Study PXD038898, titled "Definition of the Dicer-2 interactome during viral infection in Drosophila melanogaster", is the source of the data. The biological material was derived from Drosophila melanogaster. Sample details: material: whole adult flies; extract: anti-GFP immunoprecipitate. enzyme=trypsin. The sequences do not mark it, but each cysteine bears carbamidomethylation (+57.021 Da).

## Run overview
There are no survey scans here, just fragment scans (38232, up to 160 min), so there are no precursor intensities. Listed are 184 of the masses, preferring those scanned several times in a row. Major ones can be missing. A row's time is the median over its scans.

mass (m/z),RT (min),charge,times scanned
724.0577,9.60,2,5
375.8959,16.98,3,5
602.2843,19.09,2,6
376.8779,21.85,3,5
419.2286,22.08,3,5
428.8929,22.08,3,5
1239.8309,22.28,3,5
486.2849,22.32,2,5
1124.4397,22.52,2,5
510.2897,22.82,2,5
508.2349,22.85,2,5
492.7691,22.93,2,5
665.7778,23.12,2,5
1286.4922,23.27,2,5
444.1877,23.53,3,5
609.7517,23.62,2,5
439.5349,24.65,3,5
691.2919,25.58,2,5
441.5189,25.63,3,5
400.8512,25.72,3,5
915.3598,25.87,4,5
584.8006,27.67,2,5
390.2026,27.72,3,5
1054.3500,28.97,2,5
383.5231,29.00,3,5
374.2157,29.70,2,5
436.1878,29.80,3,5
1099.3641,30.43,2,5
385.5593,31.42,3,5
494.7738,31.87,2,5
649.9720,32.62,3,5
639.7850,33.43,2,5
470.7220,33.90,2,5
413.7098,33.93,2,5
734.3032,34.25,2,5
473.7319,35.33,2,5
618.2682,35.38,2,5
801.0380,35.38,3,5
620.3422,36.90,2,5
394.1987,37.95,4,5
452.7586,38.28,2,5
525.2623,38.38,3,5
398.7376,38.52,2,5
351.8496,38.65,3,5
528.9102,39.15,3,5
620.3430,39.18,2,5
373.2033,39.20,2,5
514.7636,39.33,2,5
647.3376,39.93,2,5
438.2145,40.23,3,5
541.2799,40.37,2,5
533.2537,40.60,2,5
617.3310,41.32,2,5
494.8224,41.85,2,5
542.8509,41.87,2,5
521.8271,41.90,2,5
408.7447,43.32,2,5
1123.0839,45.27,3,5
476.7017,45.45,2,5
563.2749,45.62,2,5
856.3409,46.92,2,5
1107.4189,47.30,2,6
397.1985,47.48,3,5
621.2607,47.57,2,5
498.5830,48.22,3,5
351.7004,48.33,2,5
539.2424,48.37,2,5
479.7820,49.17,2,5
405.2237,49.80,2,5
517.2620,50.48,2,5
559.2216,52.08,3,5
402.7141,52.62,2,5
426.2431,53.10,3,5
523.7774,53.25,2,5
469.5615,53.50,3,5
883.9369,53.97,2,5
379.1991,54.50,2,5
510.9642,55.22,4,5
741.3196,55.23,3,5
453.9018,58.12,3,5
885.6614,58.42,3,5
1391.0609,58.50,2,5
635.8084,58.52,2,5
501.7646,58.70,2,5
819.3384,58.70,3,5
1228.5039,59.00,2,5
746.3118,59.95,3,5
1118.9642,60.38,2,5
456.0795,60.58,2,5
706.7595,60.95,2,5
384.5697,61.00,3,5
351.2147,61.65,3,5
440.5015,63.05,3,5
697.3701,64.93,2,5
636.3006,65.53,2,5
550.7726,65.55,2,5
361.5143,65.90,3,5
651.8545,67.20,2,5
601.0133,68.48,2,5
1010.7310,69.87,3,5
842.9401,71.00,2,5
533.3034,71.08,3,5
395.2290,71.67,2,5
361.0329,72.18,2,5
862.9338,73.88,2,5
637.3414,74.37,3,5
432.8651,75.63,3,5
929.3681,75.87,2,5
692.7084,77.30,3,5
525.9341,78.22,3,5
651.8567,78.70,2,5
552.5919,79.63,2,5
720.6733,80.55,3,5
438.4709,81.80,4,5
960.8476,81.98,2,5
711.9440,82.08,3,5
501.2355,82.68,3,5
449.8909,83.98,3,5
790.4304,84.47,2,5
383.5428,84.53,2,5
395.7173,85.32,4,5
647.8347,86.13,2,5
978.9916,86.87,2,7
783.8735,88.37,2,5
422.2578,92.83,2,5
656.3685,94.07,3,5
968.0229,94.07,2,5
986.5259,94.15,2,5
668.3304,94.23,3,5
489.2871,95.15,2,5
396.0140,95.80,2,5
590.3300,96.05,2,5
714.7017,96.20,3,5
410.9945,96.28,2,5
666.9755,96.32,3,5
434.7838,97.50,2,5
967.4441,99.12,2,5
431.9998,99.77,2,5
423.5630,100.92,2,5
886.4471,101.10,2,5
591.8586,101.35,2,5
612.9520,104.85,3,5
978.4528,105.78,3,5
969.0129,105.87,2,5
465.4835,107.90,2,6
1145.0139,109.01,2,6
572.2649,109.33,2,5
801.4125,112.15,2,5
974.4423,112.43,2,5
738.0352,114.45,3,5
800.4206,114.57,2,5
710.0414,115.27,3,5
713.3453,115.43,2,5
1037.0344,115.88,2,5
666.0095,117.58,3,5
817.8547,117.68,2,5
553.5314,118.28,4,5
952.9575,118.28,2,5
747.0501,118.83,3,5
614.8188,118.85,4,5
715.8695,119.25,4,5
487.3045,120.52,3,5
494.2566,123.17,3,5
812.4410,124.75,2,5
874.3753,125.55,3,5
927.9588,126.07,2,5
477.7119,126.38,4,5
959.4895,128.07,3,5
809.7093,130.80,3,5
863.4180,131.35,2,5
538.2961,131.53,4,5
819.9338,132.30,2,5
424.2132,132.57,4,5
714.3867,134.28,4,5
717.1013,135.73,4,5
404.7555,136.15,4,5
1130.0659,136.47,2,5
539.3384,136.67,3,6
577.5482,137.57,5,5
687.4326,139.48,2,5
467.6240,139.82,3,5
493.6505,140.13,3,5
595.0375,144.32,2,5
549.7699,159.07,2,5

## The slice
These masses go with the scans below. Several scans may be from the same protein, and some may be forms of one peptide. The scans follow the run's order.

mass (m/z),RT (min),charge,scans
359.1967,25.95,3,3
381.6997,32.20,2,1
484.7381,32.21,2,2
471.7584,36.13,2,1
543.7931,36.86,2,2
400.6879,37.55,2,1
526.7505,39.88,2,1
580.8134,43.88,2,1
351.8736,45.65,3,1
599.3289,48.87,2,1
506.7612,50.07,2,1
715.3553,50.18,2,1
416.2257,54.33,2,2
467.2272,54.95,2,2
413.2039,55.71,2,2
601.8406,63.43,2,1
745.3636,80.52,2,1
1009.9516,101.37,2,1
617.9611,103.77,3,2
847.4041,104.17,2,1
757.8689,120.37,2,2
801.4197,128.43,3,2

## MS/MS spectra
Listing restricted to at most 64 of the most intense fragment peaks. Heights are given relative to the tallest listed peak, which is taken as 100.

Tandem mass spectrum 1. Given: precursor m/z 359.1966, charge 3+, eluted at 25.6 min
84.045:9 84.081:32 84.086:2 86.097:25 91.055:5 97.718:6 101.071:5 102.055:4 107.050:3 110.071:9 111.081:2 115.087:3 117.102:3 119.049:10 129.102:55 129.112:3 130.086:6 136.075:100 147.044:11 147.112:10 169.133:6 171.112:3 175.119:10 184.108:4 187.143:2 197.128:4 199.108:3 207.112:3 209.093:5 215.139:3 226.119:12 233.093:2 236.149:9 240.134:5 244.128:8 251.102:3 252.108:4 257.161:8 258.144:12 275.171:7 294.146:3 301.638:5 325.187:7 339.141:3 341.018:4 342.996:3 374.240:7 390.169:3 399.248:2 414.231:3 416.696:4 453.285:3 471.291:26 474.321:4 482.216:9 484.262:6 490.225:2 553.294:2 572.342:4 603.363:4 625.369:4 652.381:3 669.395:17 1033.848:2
Leading candidate: YDKPTPVQK
Estimated probability: 99%
Source protein: ATP-dependent RNA helicase bel (bel, Q9VHP0)
Matched peaks: 84.045 -> Imm-Q-NH3, 84.081 -> Imm-K-NH3, 101.071 -> Imm-Q, 129.102 -> y1-H2O+, 130.086 -> y1-NH3+, 136.075 -> Imm-Y, 147.112 -> y1+, 236.149 -> y4++, 251.102 -> a2+, 257.161 -> y2-H2O+, 258.144 -> y2-NH3+, 275.171 -> y2+, 294.146 -> b5-H2O++, 325.187 -> PVQ internal, 374.240 -> y3+, 390.169 -> b3-NH3+, 399.248 -> y7++, 471.291 -> y4+, 572.342 -> y5+, 669.395 -> y6+

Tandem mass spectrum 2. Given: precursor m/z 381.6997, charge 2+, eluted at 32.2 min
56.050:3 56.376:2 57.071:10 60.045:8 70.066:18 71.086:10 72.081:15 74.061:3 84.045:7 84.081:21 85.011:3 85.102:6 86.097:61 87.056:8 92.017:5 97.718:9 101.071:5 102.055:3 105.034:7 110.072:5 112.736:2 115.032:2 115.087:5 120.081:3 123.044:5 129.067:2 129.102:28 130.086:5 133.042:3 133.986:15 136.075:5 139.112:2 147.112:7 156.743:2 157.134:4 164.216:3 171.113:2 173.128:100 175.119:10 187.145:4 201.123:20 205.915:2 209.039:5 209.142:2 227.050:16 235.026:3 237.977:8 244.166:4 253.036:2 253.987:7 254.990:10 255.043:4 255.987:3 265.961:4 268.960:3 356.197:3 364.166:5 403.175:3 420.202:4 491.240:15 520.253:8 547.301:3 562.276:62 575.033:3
Leading candidate: SLAANMR
Estimated probability: 90%
Source protein: ATP-dependent RNA helicase DHX8 (pea, A1Z9L3)
Matched peaks: 60.045 -> a1+, 86.097 -> Imm-L/I, 87.056 -> Imm-N, 173.128 -> a2+, 175.119 -> y1+, 201.123 -> b2+, 244.166 -> a3+, 403.175 -> y3-NH3+, 420.202 -> y3+, 491.240 -> y4+, 562.276 -> y5+

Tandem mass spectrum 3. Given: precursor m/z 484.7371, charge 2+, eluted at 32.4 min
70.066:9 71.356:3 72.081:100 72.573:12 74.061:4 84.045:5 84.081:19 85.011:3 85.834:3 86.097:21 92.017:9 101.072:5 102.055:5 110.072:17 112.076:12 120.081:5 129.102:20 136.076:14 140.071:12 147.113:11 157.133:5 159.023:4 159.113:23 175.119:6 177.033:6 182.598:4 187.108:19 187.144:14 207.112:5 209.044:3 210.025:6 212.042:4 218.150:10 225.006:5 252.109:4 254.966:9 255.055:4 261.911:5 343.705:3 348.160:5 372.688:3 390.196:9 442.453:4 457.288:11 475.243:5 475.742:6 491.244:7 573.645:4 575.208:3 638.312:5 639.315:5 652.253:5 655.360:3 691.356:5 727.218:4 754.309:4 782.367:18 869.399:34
Leading candidate: VSGSFTGDAK
Estimated probability: 99%
Source protein: C-1-tetrahydrofolate synthase, cytoplasmic (pug, O96553)
Matched peaks: 72.081 -> Imm-V, 74.061 -> Imm-T, 84.081 -> Imm-K-NH3, 120.081 -> Imm-F, 129.102 -> y1-H2O+, 147.113 -> y1+, 159.113 -> a2+, 187.108 -> b2+, 218.150 -> y2+, 390.196 -> y4+, 491.244 -> y5+, 638.312 -> y6+, 782.367 -> y8+, 869.399 -> y9+

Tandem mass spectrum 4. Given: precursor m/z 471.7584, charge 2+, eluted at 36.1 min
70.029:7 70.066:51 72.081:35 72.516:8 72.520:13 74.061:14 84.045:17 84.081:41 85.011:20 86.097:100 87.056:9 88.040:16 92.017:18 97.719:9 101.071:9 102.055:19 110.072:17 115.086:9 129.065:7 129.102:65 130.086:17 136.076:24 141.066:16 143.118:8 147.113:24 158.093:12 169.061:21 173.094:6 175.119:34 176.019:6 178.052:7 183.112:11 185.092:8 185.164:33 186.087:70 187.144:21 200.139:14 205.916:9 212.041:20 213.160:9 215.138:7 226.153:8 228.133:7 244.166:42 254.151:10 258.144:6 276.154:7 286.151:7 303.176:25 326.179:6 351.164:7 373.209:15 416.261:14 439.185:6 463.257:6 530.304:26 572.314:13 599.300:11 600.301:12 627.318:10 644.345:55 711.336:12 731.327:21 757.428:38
Leading candidate: ANLNNIQR
Estimated probability: 99%
Source protein: Cwc25 (Cwc25, Q9VQF5)
Matched peaks: 84.045 -> Imm-Q-NH3, 86.097 -> Imm-L/I, 87.056 -> Imm-N, 101.071 -> Imm-Q, 158.093 -> a2+, 169.061 -> b2-NH3+, 175.119 -> y1+, 186.087 -> b2+, 286.151 -> y2-NH3+, 303.176 -> y2+, 416.261 -> y3+, 530.304 -> y4+, 627.318 -> y5-NH3+, 644.345 -> y5+, 757.428 -> y6+

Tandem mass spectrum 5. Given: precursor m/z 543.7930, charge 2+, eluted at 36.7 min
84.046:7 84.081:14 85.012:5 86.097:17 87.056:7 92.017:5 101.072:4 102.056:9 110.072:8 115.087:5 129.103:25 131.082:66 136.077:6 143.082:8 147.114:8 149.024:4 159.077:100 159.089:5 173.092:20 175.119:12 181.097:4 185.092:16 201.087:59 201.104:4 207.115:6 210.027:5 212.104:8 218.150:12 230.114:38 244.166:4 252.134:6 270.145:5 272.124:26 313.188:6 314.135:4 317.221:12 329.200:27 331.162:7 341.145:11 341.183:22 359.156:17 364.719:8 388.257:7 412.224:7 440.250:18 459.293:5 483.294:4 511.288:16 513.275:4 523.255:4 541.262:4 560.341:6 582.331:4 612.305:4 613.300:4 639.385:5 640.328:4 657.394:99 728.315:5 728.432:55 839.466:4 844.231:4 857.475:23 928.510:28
Leading candidate: SAAEAPTAAVAK
Estimated probability: 99%
Source protein: Mucin 11A (Muc11A, X2JBD0)
Matched peaks: 84.046 -> Imm-E-H2O, 84.081 -> Imm-K-NH3, 102.056 -> Imm-E, 115.087 -> AA-CO internal, 129.103 -> y1-H2O+, 131.082 -> a2+, 143.082 -> AA internal, 147.114 -> y1+, 159.077 -> b2+, 173.092 -> TA internal, 201.087 -> AE internal, 212.104 -> b3-H2O+, 218.150 -> y2+, 230.114 -> b3+, 252.134 -> APT-H2O internal, 270.145 -> APT internal, 272.124 -> AAE internal, 313.188 -> AAVA internal, 317.221 -> y3+, 329.200 -> y7++, 331.162 -> a4+, 341.145 -> b4-H2O+, 341.183 -> APTA internal, 359.156 -> b4+, 364.719 -> y8++, 388.257 -> y4+, 440.250 -> PTAAV internal, 459.293 -> y5+, 511.288 -> PTAAVA internal, 560.341 -> y6+, 639.385 -> y7-H2O+, 657.394 -> y7+, 728.432 -> y8+, 839.466 -> y9-H2O+, 857.475 -> y9+, 928.510 -> y10+

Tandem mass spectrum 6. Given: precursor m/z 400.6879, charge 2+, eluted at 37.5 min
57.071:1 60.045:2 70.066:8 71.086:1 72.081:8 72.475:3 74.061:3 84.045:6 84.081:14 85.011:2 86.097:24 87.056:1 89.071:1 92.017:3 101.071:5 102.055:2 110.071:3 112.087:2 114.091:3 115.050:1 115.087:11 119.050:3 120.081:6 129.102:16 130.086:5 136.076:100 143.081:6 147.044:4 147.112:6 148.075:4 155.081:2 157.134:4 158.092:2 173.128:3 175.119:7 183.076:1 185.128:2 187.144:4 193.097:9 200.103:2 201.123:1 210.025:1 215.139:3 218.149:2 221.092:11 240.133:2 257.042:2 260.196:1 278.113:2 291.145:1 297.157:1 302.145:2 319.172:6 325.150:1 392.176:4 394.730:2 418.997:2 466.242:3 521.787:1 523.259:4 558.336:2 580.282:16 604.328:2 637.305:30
Leading candidate: YGGGFGSR
Estimated probability: 99%
Source protein: ATP-dependent RNA helicase bel (bel, Q9VHP0)
Matched peaks: 60.045 -> Imm-S, 87.056 -> GG-CO internal, 112.087 -> Imm-R-NH3, 115.050 -> GG internal, 120.081 -> Imm-F, 136.076 -> Imm-Y, 158.092 -> y1-NH3+, 175.119 -> y1+, 193.097 -> a2+, 221.092 -> b2+, 278.113 -> b3+, 302.145 -> y3-NH3+, 319.172 -> y3+, 392.176 -> parent-NH3++, 466.242 -> y4+, 523.259 -> y5+, 580.282 -> y6+, 637.305 -> y7+

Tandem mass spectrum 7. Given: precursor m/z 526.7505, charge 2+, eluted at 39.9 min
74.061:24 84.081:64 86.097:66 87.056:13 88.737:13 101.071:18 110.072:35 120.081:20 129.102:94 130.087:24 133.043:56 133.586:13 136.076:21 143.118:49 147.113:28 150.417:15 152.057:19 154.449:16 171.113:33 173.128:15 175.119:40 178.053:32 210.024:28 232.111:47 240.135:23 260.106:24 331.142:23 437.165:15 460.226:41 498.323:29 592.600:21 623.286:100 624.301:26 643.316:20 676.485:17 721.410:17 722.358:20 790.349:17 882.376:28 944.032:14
Leading candidate: AVCVYGGGNR
Estimated probability: 99%
Source protein: RNA helicase (Dmel\CG7878, Q7K4L8)
Matched peaks: 87.056 -> Imm-N, 133.043 -> Imm-C(cam), 136.076 -> Imm-Y, 143.118 -> a2+, 171.113 -> b2+, 175.119 -> y1+, 331.142 -> b3+, 460.226 -> y5+, 623.286 -> y6+, 722.358 -> y7+, 882.376 -> y8+

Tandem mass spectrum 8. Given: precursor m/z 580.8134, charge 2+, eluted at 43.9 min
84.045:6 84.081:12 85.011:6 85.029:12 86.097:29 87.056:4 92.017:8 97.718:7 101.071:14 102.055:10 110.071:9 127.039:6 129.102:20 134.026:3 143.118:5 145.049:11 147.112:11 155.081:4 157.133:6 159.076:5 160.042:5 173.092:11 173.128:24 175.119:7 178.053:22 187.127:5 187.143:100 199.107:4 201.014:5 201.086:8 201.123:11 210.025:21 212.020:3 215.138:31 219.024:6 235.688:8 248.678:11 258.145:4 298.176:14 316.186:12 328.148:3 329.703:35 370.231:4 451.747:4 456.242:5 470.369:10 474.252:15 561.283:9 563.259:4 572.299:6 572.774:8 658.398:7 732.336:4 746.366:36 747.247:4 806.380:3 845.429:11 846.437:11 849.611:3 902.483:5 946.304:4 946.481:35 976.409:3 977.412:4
Leading candidate: TITVGQSPTEK
Estimated probability: 99%
Source protein: C-1-tetrahydrofolate synthase, cytoplasmic (pug, O96553)
Matched peaks: 84.045 -> Imm-E-H2O, 84.081 -> Imm-K-NH3, 86.097 -> Imm-L/I, 101.071 -> Imm-Q, 102.055 -> Imm-E, 129.102 -> y1-H2O+, 147.112 -> y1+, 173.128 -> TV-CO internal, 187.143 -> a2+, 199.107 -> PT internal, 201.123 -> TV internal, 215.138 -> b2+, 258.145 -> y2-H2O+, 298.176 -> b3-H2O+, 316.186 -> b3+, 328.148 -> PTE internal, 456.242 -> y4-H2O+, 474.252 -> y4+, 561.283 -> y5+, 572.299 -> parent-NH3++, 746.366 -> y7+, 845.429 -> y8+, 846.437 -> y8+ iso1, 946.481 -> y9+

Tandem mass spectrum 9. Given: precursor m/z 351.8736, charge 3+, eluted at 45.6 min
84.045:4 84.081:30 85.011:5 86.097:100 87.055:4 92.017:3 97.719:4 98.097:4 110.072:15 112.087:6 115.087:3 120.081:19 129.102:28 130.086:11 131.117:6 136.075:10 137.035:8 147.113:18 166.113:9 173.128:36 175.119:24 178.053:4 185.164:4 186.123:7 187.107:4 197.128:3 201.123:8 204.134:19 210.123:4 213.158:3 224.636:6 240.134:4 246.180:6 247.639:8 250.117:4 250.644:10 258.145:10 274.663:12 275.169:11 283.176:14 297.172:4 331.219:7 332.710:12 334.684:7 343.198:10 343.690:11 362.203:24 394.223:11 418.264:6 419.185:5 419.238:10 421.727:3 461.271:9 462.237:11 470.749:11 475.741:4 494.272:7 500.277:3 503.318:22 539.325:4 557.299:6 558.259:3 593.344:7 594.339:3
Leading candidate: HKLDVVSAGK
Estimated probability: 99%
Source protein: ATP-dependent RNA helicase DHX8 (pea, A1Z9L3)
Matched peaks: 84.081 -> Imm-K-NH3, 86.097 -> Imm-L/I, 110.072 -> Imm-H, 129.102 -> y1-H2O+, 130.086 -> y1-NH3+, 147.113 -> y1+, 186.123 -> y2-H2O+, 187.107 -> y2-NH3+, 204.134 -> y2+, 247.639 -> b4++, 258.145 -> y3-NH3+, 275.169 -> y3+, 297.172 -> b5++, 362.203 -> y4+, 461.271 -> y5+, 494.272 -> b4+, 593.344 -> b5+

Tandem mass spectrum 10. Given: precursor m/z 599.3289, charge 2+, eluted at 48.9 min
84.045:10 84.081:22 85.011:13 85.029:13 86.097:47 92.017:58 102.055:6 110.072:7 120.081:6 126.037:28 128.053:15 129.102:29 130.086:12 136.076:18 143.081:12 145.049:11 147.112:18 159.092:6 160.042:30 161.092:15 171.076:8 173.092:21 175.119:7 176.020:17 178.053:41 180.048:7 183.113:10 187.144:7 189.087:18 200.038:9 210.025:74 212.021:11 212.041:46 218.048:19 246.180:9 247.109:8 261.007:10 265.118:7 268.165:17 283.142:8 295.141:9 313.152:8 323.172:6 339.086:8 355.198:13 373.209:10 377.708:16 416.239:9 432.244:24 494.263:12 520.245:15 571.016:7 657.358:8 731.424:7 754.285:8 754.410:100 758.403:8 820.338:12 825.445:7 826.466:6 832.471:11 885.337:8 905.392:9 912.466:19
Leading candidate: ATLSAPPQPSTK
Estimated probability: 99%
Source protein: Splicing factor 3A subunit 1 (Sf3a1, Q9VEP9)
Matched peaks: 84.045 -> Imm-Q-NH3, 84.081 -> Imm-K-NH3, 86.097 -> Imm-L/I, 129.102 -> y1-H2O+, 130.086 -> y1-NH3+, 147.112 -> y1+, 173.092 -> b2+, 268.165 -> b3-H2O+, 295.141 -> QPS-H2O internal, 313.152 -> QPS internal, 323.172 -> PPQ internal, 355.198 -> b4-H2O+, 373.209 -> b4+, 377.708 -> y7++, 432.244 -> y4+, 657.358 -> y6+, 754.410 -> y7+, 825.445 -> y8+

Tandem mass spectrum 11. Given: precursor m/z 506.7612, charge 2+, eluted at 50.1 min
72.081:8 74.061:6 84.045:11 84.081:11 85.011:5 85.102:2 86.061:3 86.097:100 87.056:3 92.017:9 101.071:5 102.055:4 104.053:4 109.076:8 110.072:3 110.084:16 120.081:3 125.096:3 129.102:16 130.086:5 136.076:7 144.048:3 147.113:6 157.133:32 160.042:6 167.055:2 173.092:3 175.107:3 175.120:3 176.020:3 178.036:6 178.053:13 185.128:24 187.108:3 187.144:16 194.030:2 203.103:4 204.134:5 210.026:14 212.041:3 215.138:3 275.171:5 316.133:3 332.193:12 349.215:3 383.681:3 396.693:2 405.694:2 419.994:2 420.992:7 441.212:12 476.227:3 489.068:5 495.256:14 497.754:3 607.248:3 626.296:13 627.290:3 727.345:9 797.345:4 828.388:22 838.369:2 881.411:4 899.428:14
Leading candidate: IATTMYGAGK
Estimated probability: 99%
Source protein: C-1-tetrahydrofolate synthase, cytoplasmic (pug, O96553)
Matched peaks: 74.061 -> Imm-T, 84.081 -> Imm-K-NH3, 86.097 -> Imm-L/I, 104.053 -> Imm-M, 129.102 -> y1-H2O+, 130.086 -> y1-NH3+, 136.076 -> Imm-Y, 147.113 -> y1+, 157.133 -> a2+, 173.092 -> AT internal, 175.107 -> TT-CO internal, 185.128 -> b2+, 187.108 -> y2-NH3+, 203.103 -> TT internal, 204.134 -> y2+, 275.171 -> y3+, 332.193 -> y4+, 405.694 -> y8-H2O++, 441.212 -> y9-H2O++, 495.256 -> y5+, 497.754 -> parent-H2O++, 626.296 -> y6+, 727.345 -> y7+, 828.388 -> y8+, 881.411 -> y9-H2O+, 899.428 -> y9+

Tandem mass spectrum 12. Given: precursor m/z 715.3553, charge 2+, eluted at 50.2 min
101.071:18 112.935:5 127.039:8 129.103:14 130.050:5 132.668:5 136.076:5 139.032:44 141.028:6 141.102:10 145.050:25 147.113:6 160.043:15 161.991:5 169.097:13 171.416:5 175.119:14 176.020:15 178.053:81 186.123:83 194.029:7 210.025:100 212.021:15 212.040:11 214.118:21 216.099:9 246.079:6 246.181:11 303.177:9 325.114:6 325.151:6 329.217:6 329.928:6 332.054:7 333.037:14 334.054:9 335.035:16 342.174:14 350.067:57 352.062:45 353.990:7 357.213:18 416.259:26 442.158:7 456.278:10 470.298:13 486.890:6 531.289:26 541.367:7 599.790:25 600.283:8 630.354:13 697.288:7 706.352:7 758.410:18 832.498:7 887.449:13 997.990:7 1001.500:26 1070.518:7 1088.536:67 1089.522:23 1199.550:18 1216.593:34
Leading candidate: NVQSNEQVDIQR
Estimated probability: 99%
Source protein: Cwc25 (Cwc25, Q9VQF5)
Matched peaks: 101.071 -> Imm-Q, 175.119 -> y1+, 186.123 -> a2+, 214.118 -> b2+, 303.177 -> y2+, 325.151 -> b3-NH3+, 342.174 -> b3+, 416.259 -> y3+, 531.289 -> y4+, 599.790 -> y10-H2O++, 600.283 -> y10-NH3++, 630.354 -> y5+, 706.352 -> parent-H2O++, 758.410 -> y6+, 887.449 -> y7+, 1001.500 -> y8+, 1070.518 -> y9-H2O+, 1088.536 -> y9+, 1199.550 -> y10-NH3+, 1216.593 -> y10+

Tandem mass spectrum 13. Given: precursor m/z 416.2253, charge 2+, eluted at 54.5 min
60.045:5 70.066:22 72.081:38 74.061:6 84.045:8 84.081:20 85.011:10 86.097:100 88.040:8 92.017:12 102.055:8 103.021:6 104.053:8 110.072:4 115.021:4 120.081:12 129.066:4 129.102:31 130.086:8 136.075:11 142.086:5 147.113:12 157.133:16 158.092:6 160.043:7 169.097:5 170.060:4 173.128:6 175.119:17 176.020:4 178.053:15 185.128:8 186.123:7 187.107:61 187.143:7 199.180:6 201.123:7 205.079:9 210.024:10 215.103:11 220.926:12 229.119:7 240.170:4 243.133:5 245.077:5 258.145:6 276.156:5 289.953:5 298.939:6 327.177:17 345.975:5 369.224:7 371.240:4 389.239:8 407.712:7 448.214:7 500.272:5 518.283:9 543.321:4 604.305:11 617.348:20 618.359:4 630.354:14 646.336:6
Leading candidate: DVVELEK
Estimated probability: 85%
Alternatives: anything else (confidence 15%)
Source protein: MICOS complex subunit Mic60 (Mitofilin, P91928) (or a close relative)
Matched peaks: 72.081 -> Imm-V, 84.045 -> Imm-E-H2O, 84.081 -> Imm-K-NH3, 86.097 -> Imm-L/I, 88.040 -> a1+, 102.055 -> Imm-E, 129.102 -> y1-H2O+, 130.086 -> y1-NH3+, 147.113 -> y1+, 187.107 -> a2+, 201.123 -> VE-CO internal, 215.103 -> b2+, 229.119 -> VE internal, 243.133 -> EL internal, 258.145 -> y2-H2O+, 276.156 -> y2+, 389.239 -> y3+, 407.712 -> parent-NH3++, 500.272 -> y4-H2O+, 518.283 -> y4+, 617.348 -> y5+

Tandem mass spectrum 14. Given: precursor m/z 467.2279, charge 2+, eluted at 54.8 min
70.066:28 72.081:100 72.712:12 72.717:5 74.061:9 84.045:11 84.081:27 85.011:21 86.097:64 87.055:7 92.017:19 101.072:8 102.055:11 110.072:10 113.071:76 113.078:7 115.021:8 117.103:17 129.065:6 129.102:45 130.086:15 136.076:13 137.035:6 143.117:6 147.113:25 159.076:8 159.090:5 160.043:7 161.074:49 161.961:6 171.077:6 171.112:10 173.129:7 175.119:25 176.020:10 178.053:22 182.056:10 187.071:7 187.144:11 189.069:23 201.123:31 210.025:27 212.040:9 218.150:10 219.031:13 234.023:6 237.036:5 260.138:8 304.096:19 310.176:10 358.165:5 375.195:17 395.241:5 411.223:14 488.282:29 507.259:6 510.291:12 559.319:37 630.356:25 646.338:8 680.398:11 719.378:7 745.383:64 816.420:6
Leading candidate: GMDAALAER
Estimated probability: 99%
Source protein: MICOS complex subunit Mic60 (Mitofilin, P91928)
Matched peaks: 84.045 -> Imm-E-H2O, 86.097 -> Imm-L/I, 102.055 -> Imm-E, 161.074 -> a2+, 175.119 -> y1+, 189.069 -> b2+, 304.096 -> b3+, 375.195 -> y3+, 488.282 -> y4+, 559.319 -> y5+, 630.356 -> y6+, 745.383 -> y7+

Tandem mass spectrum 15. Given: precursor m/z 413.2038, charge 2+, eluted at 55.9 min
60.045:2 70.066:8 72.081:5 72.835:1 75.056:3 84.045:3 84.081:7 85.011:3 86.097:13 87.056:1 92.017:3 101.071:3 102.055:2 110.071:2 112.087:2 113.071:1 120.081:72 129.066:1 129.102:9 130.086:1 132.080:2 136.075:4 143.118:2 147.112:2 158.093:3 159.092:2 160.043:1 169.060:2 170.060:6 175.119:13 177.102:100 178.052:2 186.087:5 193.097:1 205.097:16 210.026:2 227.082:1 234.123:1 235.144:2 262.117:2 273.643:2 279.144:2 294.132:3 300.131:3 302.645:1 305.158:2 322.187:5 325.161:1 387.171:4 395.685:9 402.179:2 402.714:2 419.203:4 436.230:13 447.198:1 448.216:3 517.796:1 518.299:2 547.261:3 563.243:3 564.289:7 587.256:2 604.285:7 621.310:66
Leading candidate: GFGQNFR
Estimated probability: 99%
Source protein: Transitional endoplasmic reticulum ATPase TER94 (TER94, Q7KN62)
Matched peaks: 84.045 -> Imm-Q-NH3, 87.056 -> Imm-N, 101.071 -> Imm-Q, 112.087 -> Imm-R-NH3, 120.081 -> Imm-F, 158.093 -> y1-NH3+, 175.119 -> y1+, 177.102 -> a2+, 186.087 -> GQ internal, 205.097 -> b2+, 234.123 -> a3+, 262.117 -> b3+, 300.131 -> GQN internal, 302.645 -> y5-NH3++, 305.158 -> y2-NH3+, 322.187 -> y2+, 419.203 -> y3-NH3+, 436.230 -> y3+, 447.198 -> FGQN internal, 547.261 -> y4-NH3+, 564.289 -> y4+, 604.285 -> y5-NH3+, 621.310 -> y5+

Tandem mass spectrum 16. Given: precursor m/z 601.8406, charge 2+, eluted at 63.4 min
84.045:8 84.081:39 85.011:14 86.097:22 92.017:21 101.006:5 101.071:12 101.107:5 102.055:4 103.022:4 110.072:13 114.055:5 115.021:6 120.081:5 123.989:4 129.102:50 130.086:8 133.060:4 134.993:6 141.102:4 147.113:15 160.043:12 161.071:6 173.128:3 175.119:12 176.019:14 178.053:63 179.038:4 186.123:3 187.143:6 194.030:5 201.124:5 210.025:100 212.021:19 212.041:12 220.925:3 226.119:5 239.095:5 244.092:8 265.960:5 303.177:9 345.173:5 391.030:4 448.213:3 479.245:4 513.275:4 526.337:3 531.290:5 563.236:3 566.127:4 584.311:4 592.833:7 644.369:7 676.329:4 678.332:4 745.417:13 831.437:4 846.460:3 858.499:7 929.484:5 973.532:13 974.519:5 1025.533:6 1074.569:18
Leading candidate: KTDLTLVEQR
Estimated probability: 99%
Source protein: ATP-dependent RNA helicase DHX8 (pea, A1Z9L3)
Matched peaks: 84.045 -> Imm-E-H2O, 84.081 -> Imm-K-NH3, 86.097 -> Imm-L/I, 101.071 -> Imm-Q, 101.107 -> a1+, 102.055 -> Imm-E, 175.119 -> y1+, 303.177 -> y2+, 345.173 -> b3+, 513.275 -> y4-H2O+, 531.290 -> y4+, 592.833 -> parent-H2O++, 644.369 -> y5+, 745.417 -> y6+, 858.499 -> y7+, 973.532 -> y8+, 1074.569 -> y9+

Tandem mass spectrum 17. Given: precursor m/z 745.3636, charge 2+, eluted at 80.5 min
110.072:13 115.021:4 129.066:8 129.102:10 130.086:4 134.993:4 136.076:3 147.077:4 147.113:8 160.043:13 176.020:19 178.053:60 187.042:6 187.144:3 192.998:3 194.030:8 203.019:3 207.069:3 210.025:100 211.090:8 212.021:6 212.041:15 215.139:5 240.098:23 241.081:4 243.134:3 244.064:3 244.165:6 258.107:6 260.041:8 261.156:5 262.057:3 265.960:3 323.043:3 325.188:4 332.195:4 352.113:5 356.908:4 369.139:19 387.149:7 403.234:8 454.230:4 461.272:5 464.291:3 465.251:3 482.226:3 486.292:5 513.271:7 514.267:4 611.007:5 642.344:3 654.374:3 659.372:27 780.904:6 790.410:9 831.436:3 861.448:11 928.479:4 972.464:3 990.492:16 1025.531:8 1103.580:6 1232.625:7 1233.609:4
Leading candidate: EQEIEAMPTSLNK
Estimated probability: 99%
Source protein: ATP-dependent RNA helicase DHX8 (pea, A1Z9L3)
Matched peaks: 129.102 -> y1-H2O+, 130.086 -> y1-NH3+, 147.113 -> y1+, 240.098 -> b2-H2O+, 241.081 -> b2-NH3+, 258.107 -> b2+, 261.156 -> y2+, 369.139 -> b3-H2O+, 387.149 -> b3+, 461.272 -> y4+, 482.226 -> b4-H2O+, 642.344 -> y6-NH3+, 659.372 -> y6+, 790.410 -> y7+, 861.448 -> y8+, 990.492 -> y9+, 1103.580 -> y10+, 1232.625 -> y11+

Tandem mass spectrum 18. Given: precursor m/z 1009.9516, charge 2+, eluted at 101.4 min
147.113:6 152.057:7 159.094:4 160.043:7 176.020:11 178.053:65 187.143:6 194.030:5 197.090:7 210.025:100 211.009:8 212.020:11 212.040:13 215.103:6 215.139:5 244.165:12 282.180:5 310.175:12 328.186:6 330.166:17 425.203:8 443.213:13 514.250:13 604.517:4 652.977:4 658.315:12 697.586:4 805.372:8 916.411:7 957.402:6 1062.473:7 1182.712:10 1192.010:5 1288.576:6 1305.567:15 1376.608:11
Leading candidate: [+42.0106]-ATLDAEANEEQFGNDQPK
Estimated probability: 99%
Source protein: Splicing factor 3A subunit 1 (Sf3a1, Q9VEP9)
Matched peaks: 147.113 -> y1+, 197.090 -> b2-H2O+, 215.103 -> b2+, 244.165 -> y2+, 310.175 -> b3-H2O+, 328.186 -> b3+, 330.166 -> TLD internal, 425.203 -> b4-H2O+, 443.213 -> b4+, 514.250 -> b5+, 658.315 -> y6+, 916.411 -> y8-NH3+, 1062.473 -> y9+, 1305.567 -> y11+, 1376.608 -> y12+

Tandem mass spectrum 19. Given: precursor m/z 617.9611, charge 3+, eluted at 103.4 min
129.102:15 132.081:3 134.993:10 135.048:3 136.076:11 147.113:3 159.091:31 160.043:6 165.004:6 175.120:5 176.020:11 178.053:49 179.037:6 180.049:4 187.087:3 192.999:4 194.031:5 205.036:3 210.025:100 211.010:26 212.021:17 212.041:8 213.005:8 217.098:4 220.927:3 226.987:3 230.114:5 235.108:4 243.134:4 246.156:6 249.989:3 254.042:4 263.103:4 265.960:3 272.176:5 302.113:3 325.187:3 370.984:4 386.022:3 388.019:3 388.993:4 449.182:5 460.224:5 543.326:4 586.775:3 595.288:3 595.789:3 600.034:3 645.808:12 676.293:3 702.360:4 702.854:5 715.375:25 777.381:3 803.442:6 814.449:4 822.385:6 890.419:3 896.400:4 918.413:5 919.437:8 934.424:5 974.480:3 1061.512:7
Leading candidate: FDWLTQSCVPKDEAR
Estimated probability: 99%
Source protein: Mucin 11A (Muc11A, X2JBD0)
Matched peaks: 159.091 -> Imm-W, 175.120 -> y1+, 235.108 -> a2+, 246.156 -> y2+, 263.103 -> b2+, 449.182 -> b3+, 586.775 -> y10-NH3++, 595.288 -> y10++, 595.789 -> y10++ iso1, 645.808 -> y11++, 702.360 -> y12++, 715.375 -> y6+, 814.449 -> y7+, 974.480 -> y8+, 1061.512 -> y9+

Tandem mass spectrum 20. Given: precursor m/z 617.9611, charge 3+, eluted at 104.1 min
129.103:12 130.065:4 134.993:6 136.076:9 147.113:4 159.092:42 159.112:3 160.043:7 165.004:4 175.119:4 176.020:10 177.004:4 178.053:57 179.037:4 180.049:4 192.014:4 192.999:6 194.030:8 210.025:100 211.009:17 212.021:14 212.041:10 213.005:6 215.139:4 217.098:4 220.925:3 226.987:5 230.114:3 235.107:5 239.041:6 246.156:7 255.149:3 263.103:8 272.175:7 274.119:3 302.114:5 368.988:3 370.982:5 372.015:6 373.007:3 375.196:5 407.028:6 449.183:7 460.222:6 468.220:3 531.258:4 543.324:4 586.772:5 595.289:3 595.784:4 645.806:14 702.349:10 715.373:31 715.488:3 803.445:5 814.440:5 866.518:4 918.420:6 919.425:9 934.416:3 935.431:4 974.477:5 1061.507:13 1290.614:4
The same precursor as scan 19. The peaks in common include that scan's y2+, y6+, y7+, y8+, y9+, y10++, y11++ and y12++.
Leading candidate: FDWLTQSCVPKDEAR
Estimated probability: 99%
Source protein: Mucin 11A (Muc11A, X2JBD0)
Matched peaks: 159.092 -> Imm-W, 175.119 -> y1+, 235.107 -> a2+, 246.156 -> y2+, 263.103 -> b2+, 375.196 -> y3+, 449.183 -> b3+, 531.258 -> y9++, 586.772 -> y10-NH3++, 595.289 -> y10++, 645.806 -> y11++, 702.349 -> y12++, 715.373 -> y6+, 814.440 -> y7+, 974.477 -> y8+, 1061.507 -> y9+, 1290.614 -> y11+

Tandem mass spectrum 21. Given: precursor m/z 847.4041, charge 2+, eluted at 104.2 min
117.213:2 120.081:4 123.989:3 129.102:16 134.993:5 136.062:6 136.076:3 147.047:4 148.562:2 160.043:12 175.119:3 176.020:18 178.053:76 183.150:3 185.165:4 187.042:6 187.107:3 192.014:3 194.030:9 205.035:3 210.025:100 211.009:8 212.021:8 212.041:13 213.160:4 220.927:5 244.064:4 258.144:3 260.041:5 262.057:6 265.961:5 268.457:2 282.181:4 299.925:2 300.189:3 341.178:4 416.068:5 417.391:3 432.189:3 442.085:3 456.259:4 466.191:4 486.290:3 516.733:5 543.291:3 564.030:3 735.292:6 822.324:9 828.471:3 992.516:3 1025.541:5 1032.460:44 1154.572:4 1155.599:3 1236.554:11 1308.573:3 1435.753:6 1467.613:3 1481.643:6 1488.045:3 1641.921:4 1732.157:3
Leading candidate: VISSAGFPISPGDCMR
Estimated probability: 99%
Source protein: Zinc-finger protein at 72D, isoform B (Zn72D, Q86BI3)
Matched peaks: 120.081 -> Imm-F, 175.119 -> y1+, 185.165 -> a2+, 213.160 -> b2+, 282.181 -> b3-H2O+, 300.189 -> b3+, 466.191 -> y3+, 516.733 -> y9++, 735.292 -> y6+, 822.324 -> y7+, 1032.460 -> y9+, 1236.554 -> y11+, 1481.643 -> y14+

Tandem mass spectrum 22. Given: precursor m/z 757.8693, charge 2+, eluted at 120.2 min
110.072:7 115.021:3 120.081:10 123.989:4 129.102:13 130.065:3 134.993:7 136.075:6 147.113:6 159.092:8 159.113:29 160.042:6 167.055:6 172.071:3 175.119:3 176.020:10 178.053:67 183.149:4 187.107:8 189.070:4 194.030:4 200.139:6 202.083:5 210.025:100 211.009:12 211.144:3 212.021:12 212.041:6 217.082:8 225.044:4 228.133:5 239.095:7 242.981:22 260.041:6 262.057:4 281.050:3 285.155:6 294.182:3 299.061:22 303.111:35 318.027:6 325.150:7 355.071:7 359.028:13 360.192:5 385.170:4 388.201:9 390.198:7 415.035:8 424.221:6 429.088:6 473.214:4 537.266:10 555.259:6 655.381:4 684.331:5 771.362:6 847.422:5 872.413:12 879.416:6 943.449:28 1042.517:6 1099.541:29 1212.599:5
Leading candidate: MGNLGVATSFFNEK
Estimated probability: 99%
Source protein: ATP-dependent RNA helicase bel (bel, Q9VHP0)
Matched peaks: 120.081 -> Imm-F, 129.102 -> y1-H2O+, 147.113 -> y1+, 189.070 -> b2+, 228.133 -> GVA internal, 285.155 -> GNL internal, 303.111 -> b3+, 390.198 -> y3+, 473.214 -> b5+, 537.266 -> y4+, 555.259 -> b6-NH3+, 684.331 -> y5+, 771.362 -> y6+, 872.413 -> y7+, 943.449 -> y8+, 1042.517 -> y9+, 1099.541 -> y10+

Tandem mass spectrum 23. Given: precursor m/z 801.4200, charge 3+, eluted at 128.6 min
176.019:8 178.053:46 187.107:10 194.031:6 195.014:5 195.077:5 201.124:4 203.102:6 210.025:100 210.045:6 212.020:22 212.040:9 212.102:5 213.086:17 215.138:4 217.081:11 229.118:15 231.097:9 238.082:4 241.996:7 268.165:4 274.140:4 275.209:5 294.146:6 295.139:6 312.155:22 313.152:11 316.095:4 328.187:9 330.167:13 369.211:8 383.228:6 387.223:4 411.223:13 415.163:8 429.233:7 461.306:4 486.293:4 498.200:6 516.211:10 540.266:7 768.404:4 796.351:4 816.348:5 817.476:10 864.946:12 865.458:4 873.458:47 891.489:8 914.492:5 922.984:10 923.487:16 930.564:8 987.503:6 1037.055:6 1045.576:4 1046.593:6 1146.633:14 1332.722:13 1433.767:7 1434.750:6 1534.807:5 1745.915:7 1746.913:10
Leading candidate: ETVVEVPNTTWTDIGGLESVKK
Estimated probability: 99%
Source protein: Transitional endoplasmic reticulum ATPase TER94 (TER94, Q7KN62)
Matched peaks: 203.102 -> a2+, 213.086 -> b2-H2O+, 231.097 -> b2+, 275.209 -> y2+, 295.139 -> PNT-H2O internal, 312.155 -> b3-H2O+, 313.152 -> PNT internal, 328.187 -> VVE internal, 330.167 -> b3+, 411.223 -> b4-H2O+, 429.233 -> b4+, 461.306 -> y4+, 540.266 -> b5-H2O+, 817.476 -> y8+, 864.946 -> y16-NH3++, 873.458 -> y16++, 914.492 -> y17-NH3++, 922.984 -> y17++, 923.487 -> y17++ iso1, 930.564 -> y9+, 987.503 -> y18++, 1037.055 -> y19++, 1045.576 -> y10+, 1146.633 -> y11+, 1332.722 -> y12+, 1433.767 -> y13+, 1534.807 -> y14+, 1745.915 -> y16+, 1746.913 -> y16+ iso1

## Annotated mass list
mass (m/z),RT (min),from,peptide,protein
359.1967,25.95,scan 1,YDKPTPVQK,bel
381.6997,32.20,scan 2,SLAANMR,pea
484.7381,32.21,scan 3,VSGSFTGDAK,pug
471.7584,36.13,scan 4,ANLNNIQR,Cwc25
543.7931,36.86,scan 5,SAAEAPTAAVAK,Muc11A
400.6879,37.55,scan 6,YGGGFGSR,bel
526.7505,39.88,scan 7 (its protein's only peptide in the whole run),AVCVYGGGNR,RNA helicase (Q7K4L8) (rests on one peptide)
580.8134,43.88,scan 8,TITVGQSPTEK,pug
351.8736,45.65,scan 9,HKLDVVSAGK,pea
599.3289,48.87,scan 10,ATLSAPPQPSTK,Sf3a1
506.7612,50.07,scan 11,IATTMYGAGK,pug
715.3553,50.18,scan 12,NVQSNEQVDIQR,Cwc25
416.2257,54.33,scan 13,DVVELEK,Mitofilin (or a close relative)
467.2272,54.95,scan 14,GMDAALAER,Mitofilin
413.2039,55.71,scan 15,GFGQNFR,TER94
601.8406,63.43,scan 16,KTDLTLVEQR,pea
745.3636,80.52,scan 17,EQEIEAMPTSLNK,pea
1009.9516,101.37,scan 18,[+42.0106]-ATLDAEANEEQFGNDQPK,Sf3a1
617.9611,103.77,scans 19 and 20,FDWLTQSCVPKDEAR,Muc11A
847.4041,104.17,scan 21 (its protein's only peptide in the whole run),VISSAGFPISPGDCMR,Zn72D (rests on one peptide)
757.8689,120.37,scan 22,MGNLGVATSFFNEK,bel
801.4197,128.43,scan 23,ETVVEVPNTTWTDIGGLESVKK,TER94

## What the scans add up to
- Scans 1, 6 and 22: 3 peptides of ATP-dependent RNA helicase bel (bel, Q9VHP0). These scans cover residues 315-323, 653-666 and 712-719 of its 798 residues.
- Scans 2, 9, 16 and 17: 4 peptides of ATP-dependent RNA helicase DHX8 (pea, A1Z9L3). These scans cover residues 516-528, 541-547, 574-583 and 1110-1119 of its 1242 residues.
- Scans 3, 8 and 11: 3 peptides of C-1-tetrahydrofolate synthase, cytoplasmic (pug, O96553). These scans cover residues 576-586, 862-871 and 900-909 of its 968 residues.
- Scans 4 and 12: 2 peptides of Cwc25 (Cwc25, Q9VQF5). These scans cover residues 139-150 and 502-509 of its 521 residues.
- Scans 5, 19 and 20: 2 peptides of Mucin 11A (Muc11A, X2JBD0). These scans cover residues 80-91 and 1534-1548 of its 1552 residues.
- Scans 10 and 18: 2 peptides of Splicing factor 3A subunit 1 (Sf3a1, Q9VEP9). These scans cover residues 2-19 and 562-573 of its 784 residues.
- Scans 13 and 14: 2 peptides of MICOS complex subunit Mic60 (Mitofilin, P91928). These scans cover residues 222-228 and 525-533 of its 739 residues. 1 of the peptides could also come from a close relative.
- Scans 15 and 23: 2 peptides of Transitional endoplasmic reticulum ATPase TER94 (TER94, Q7KN62). These scans cover residues 463-484 and 765-771 of its 801 residues.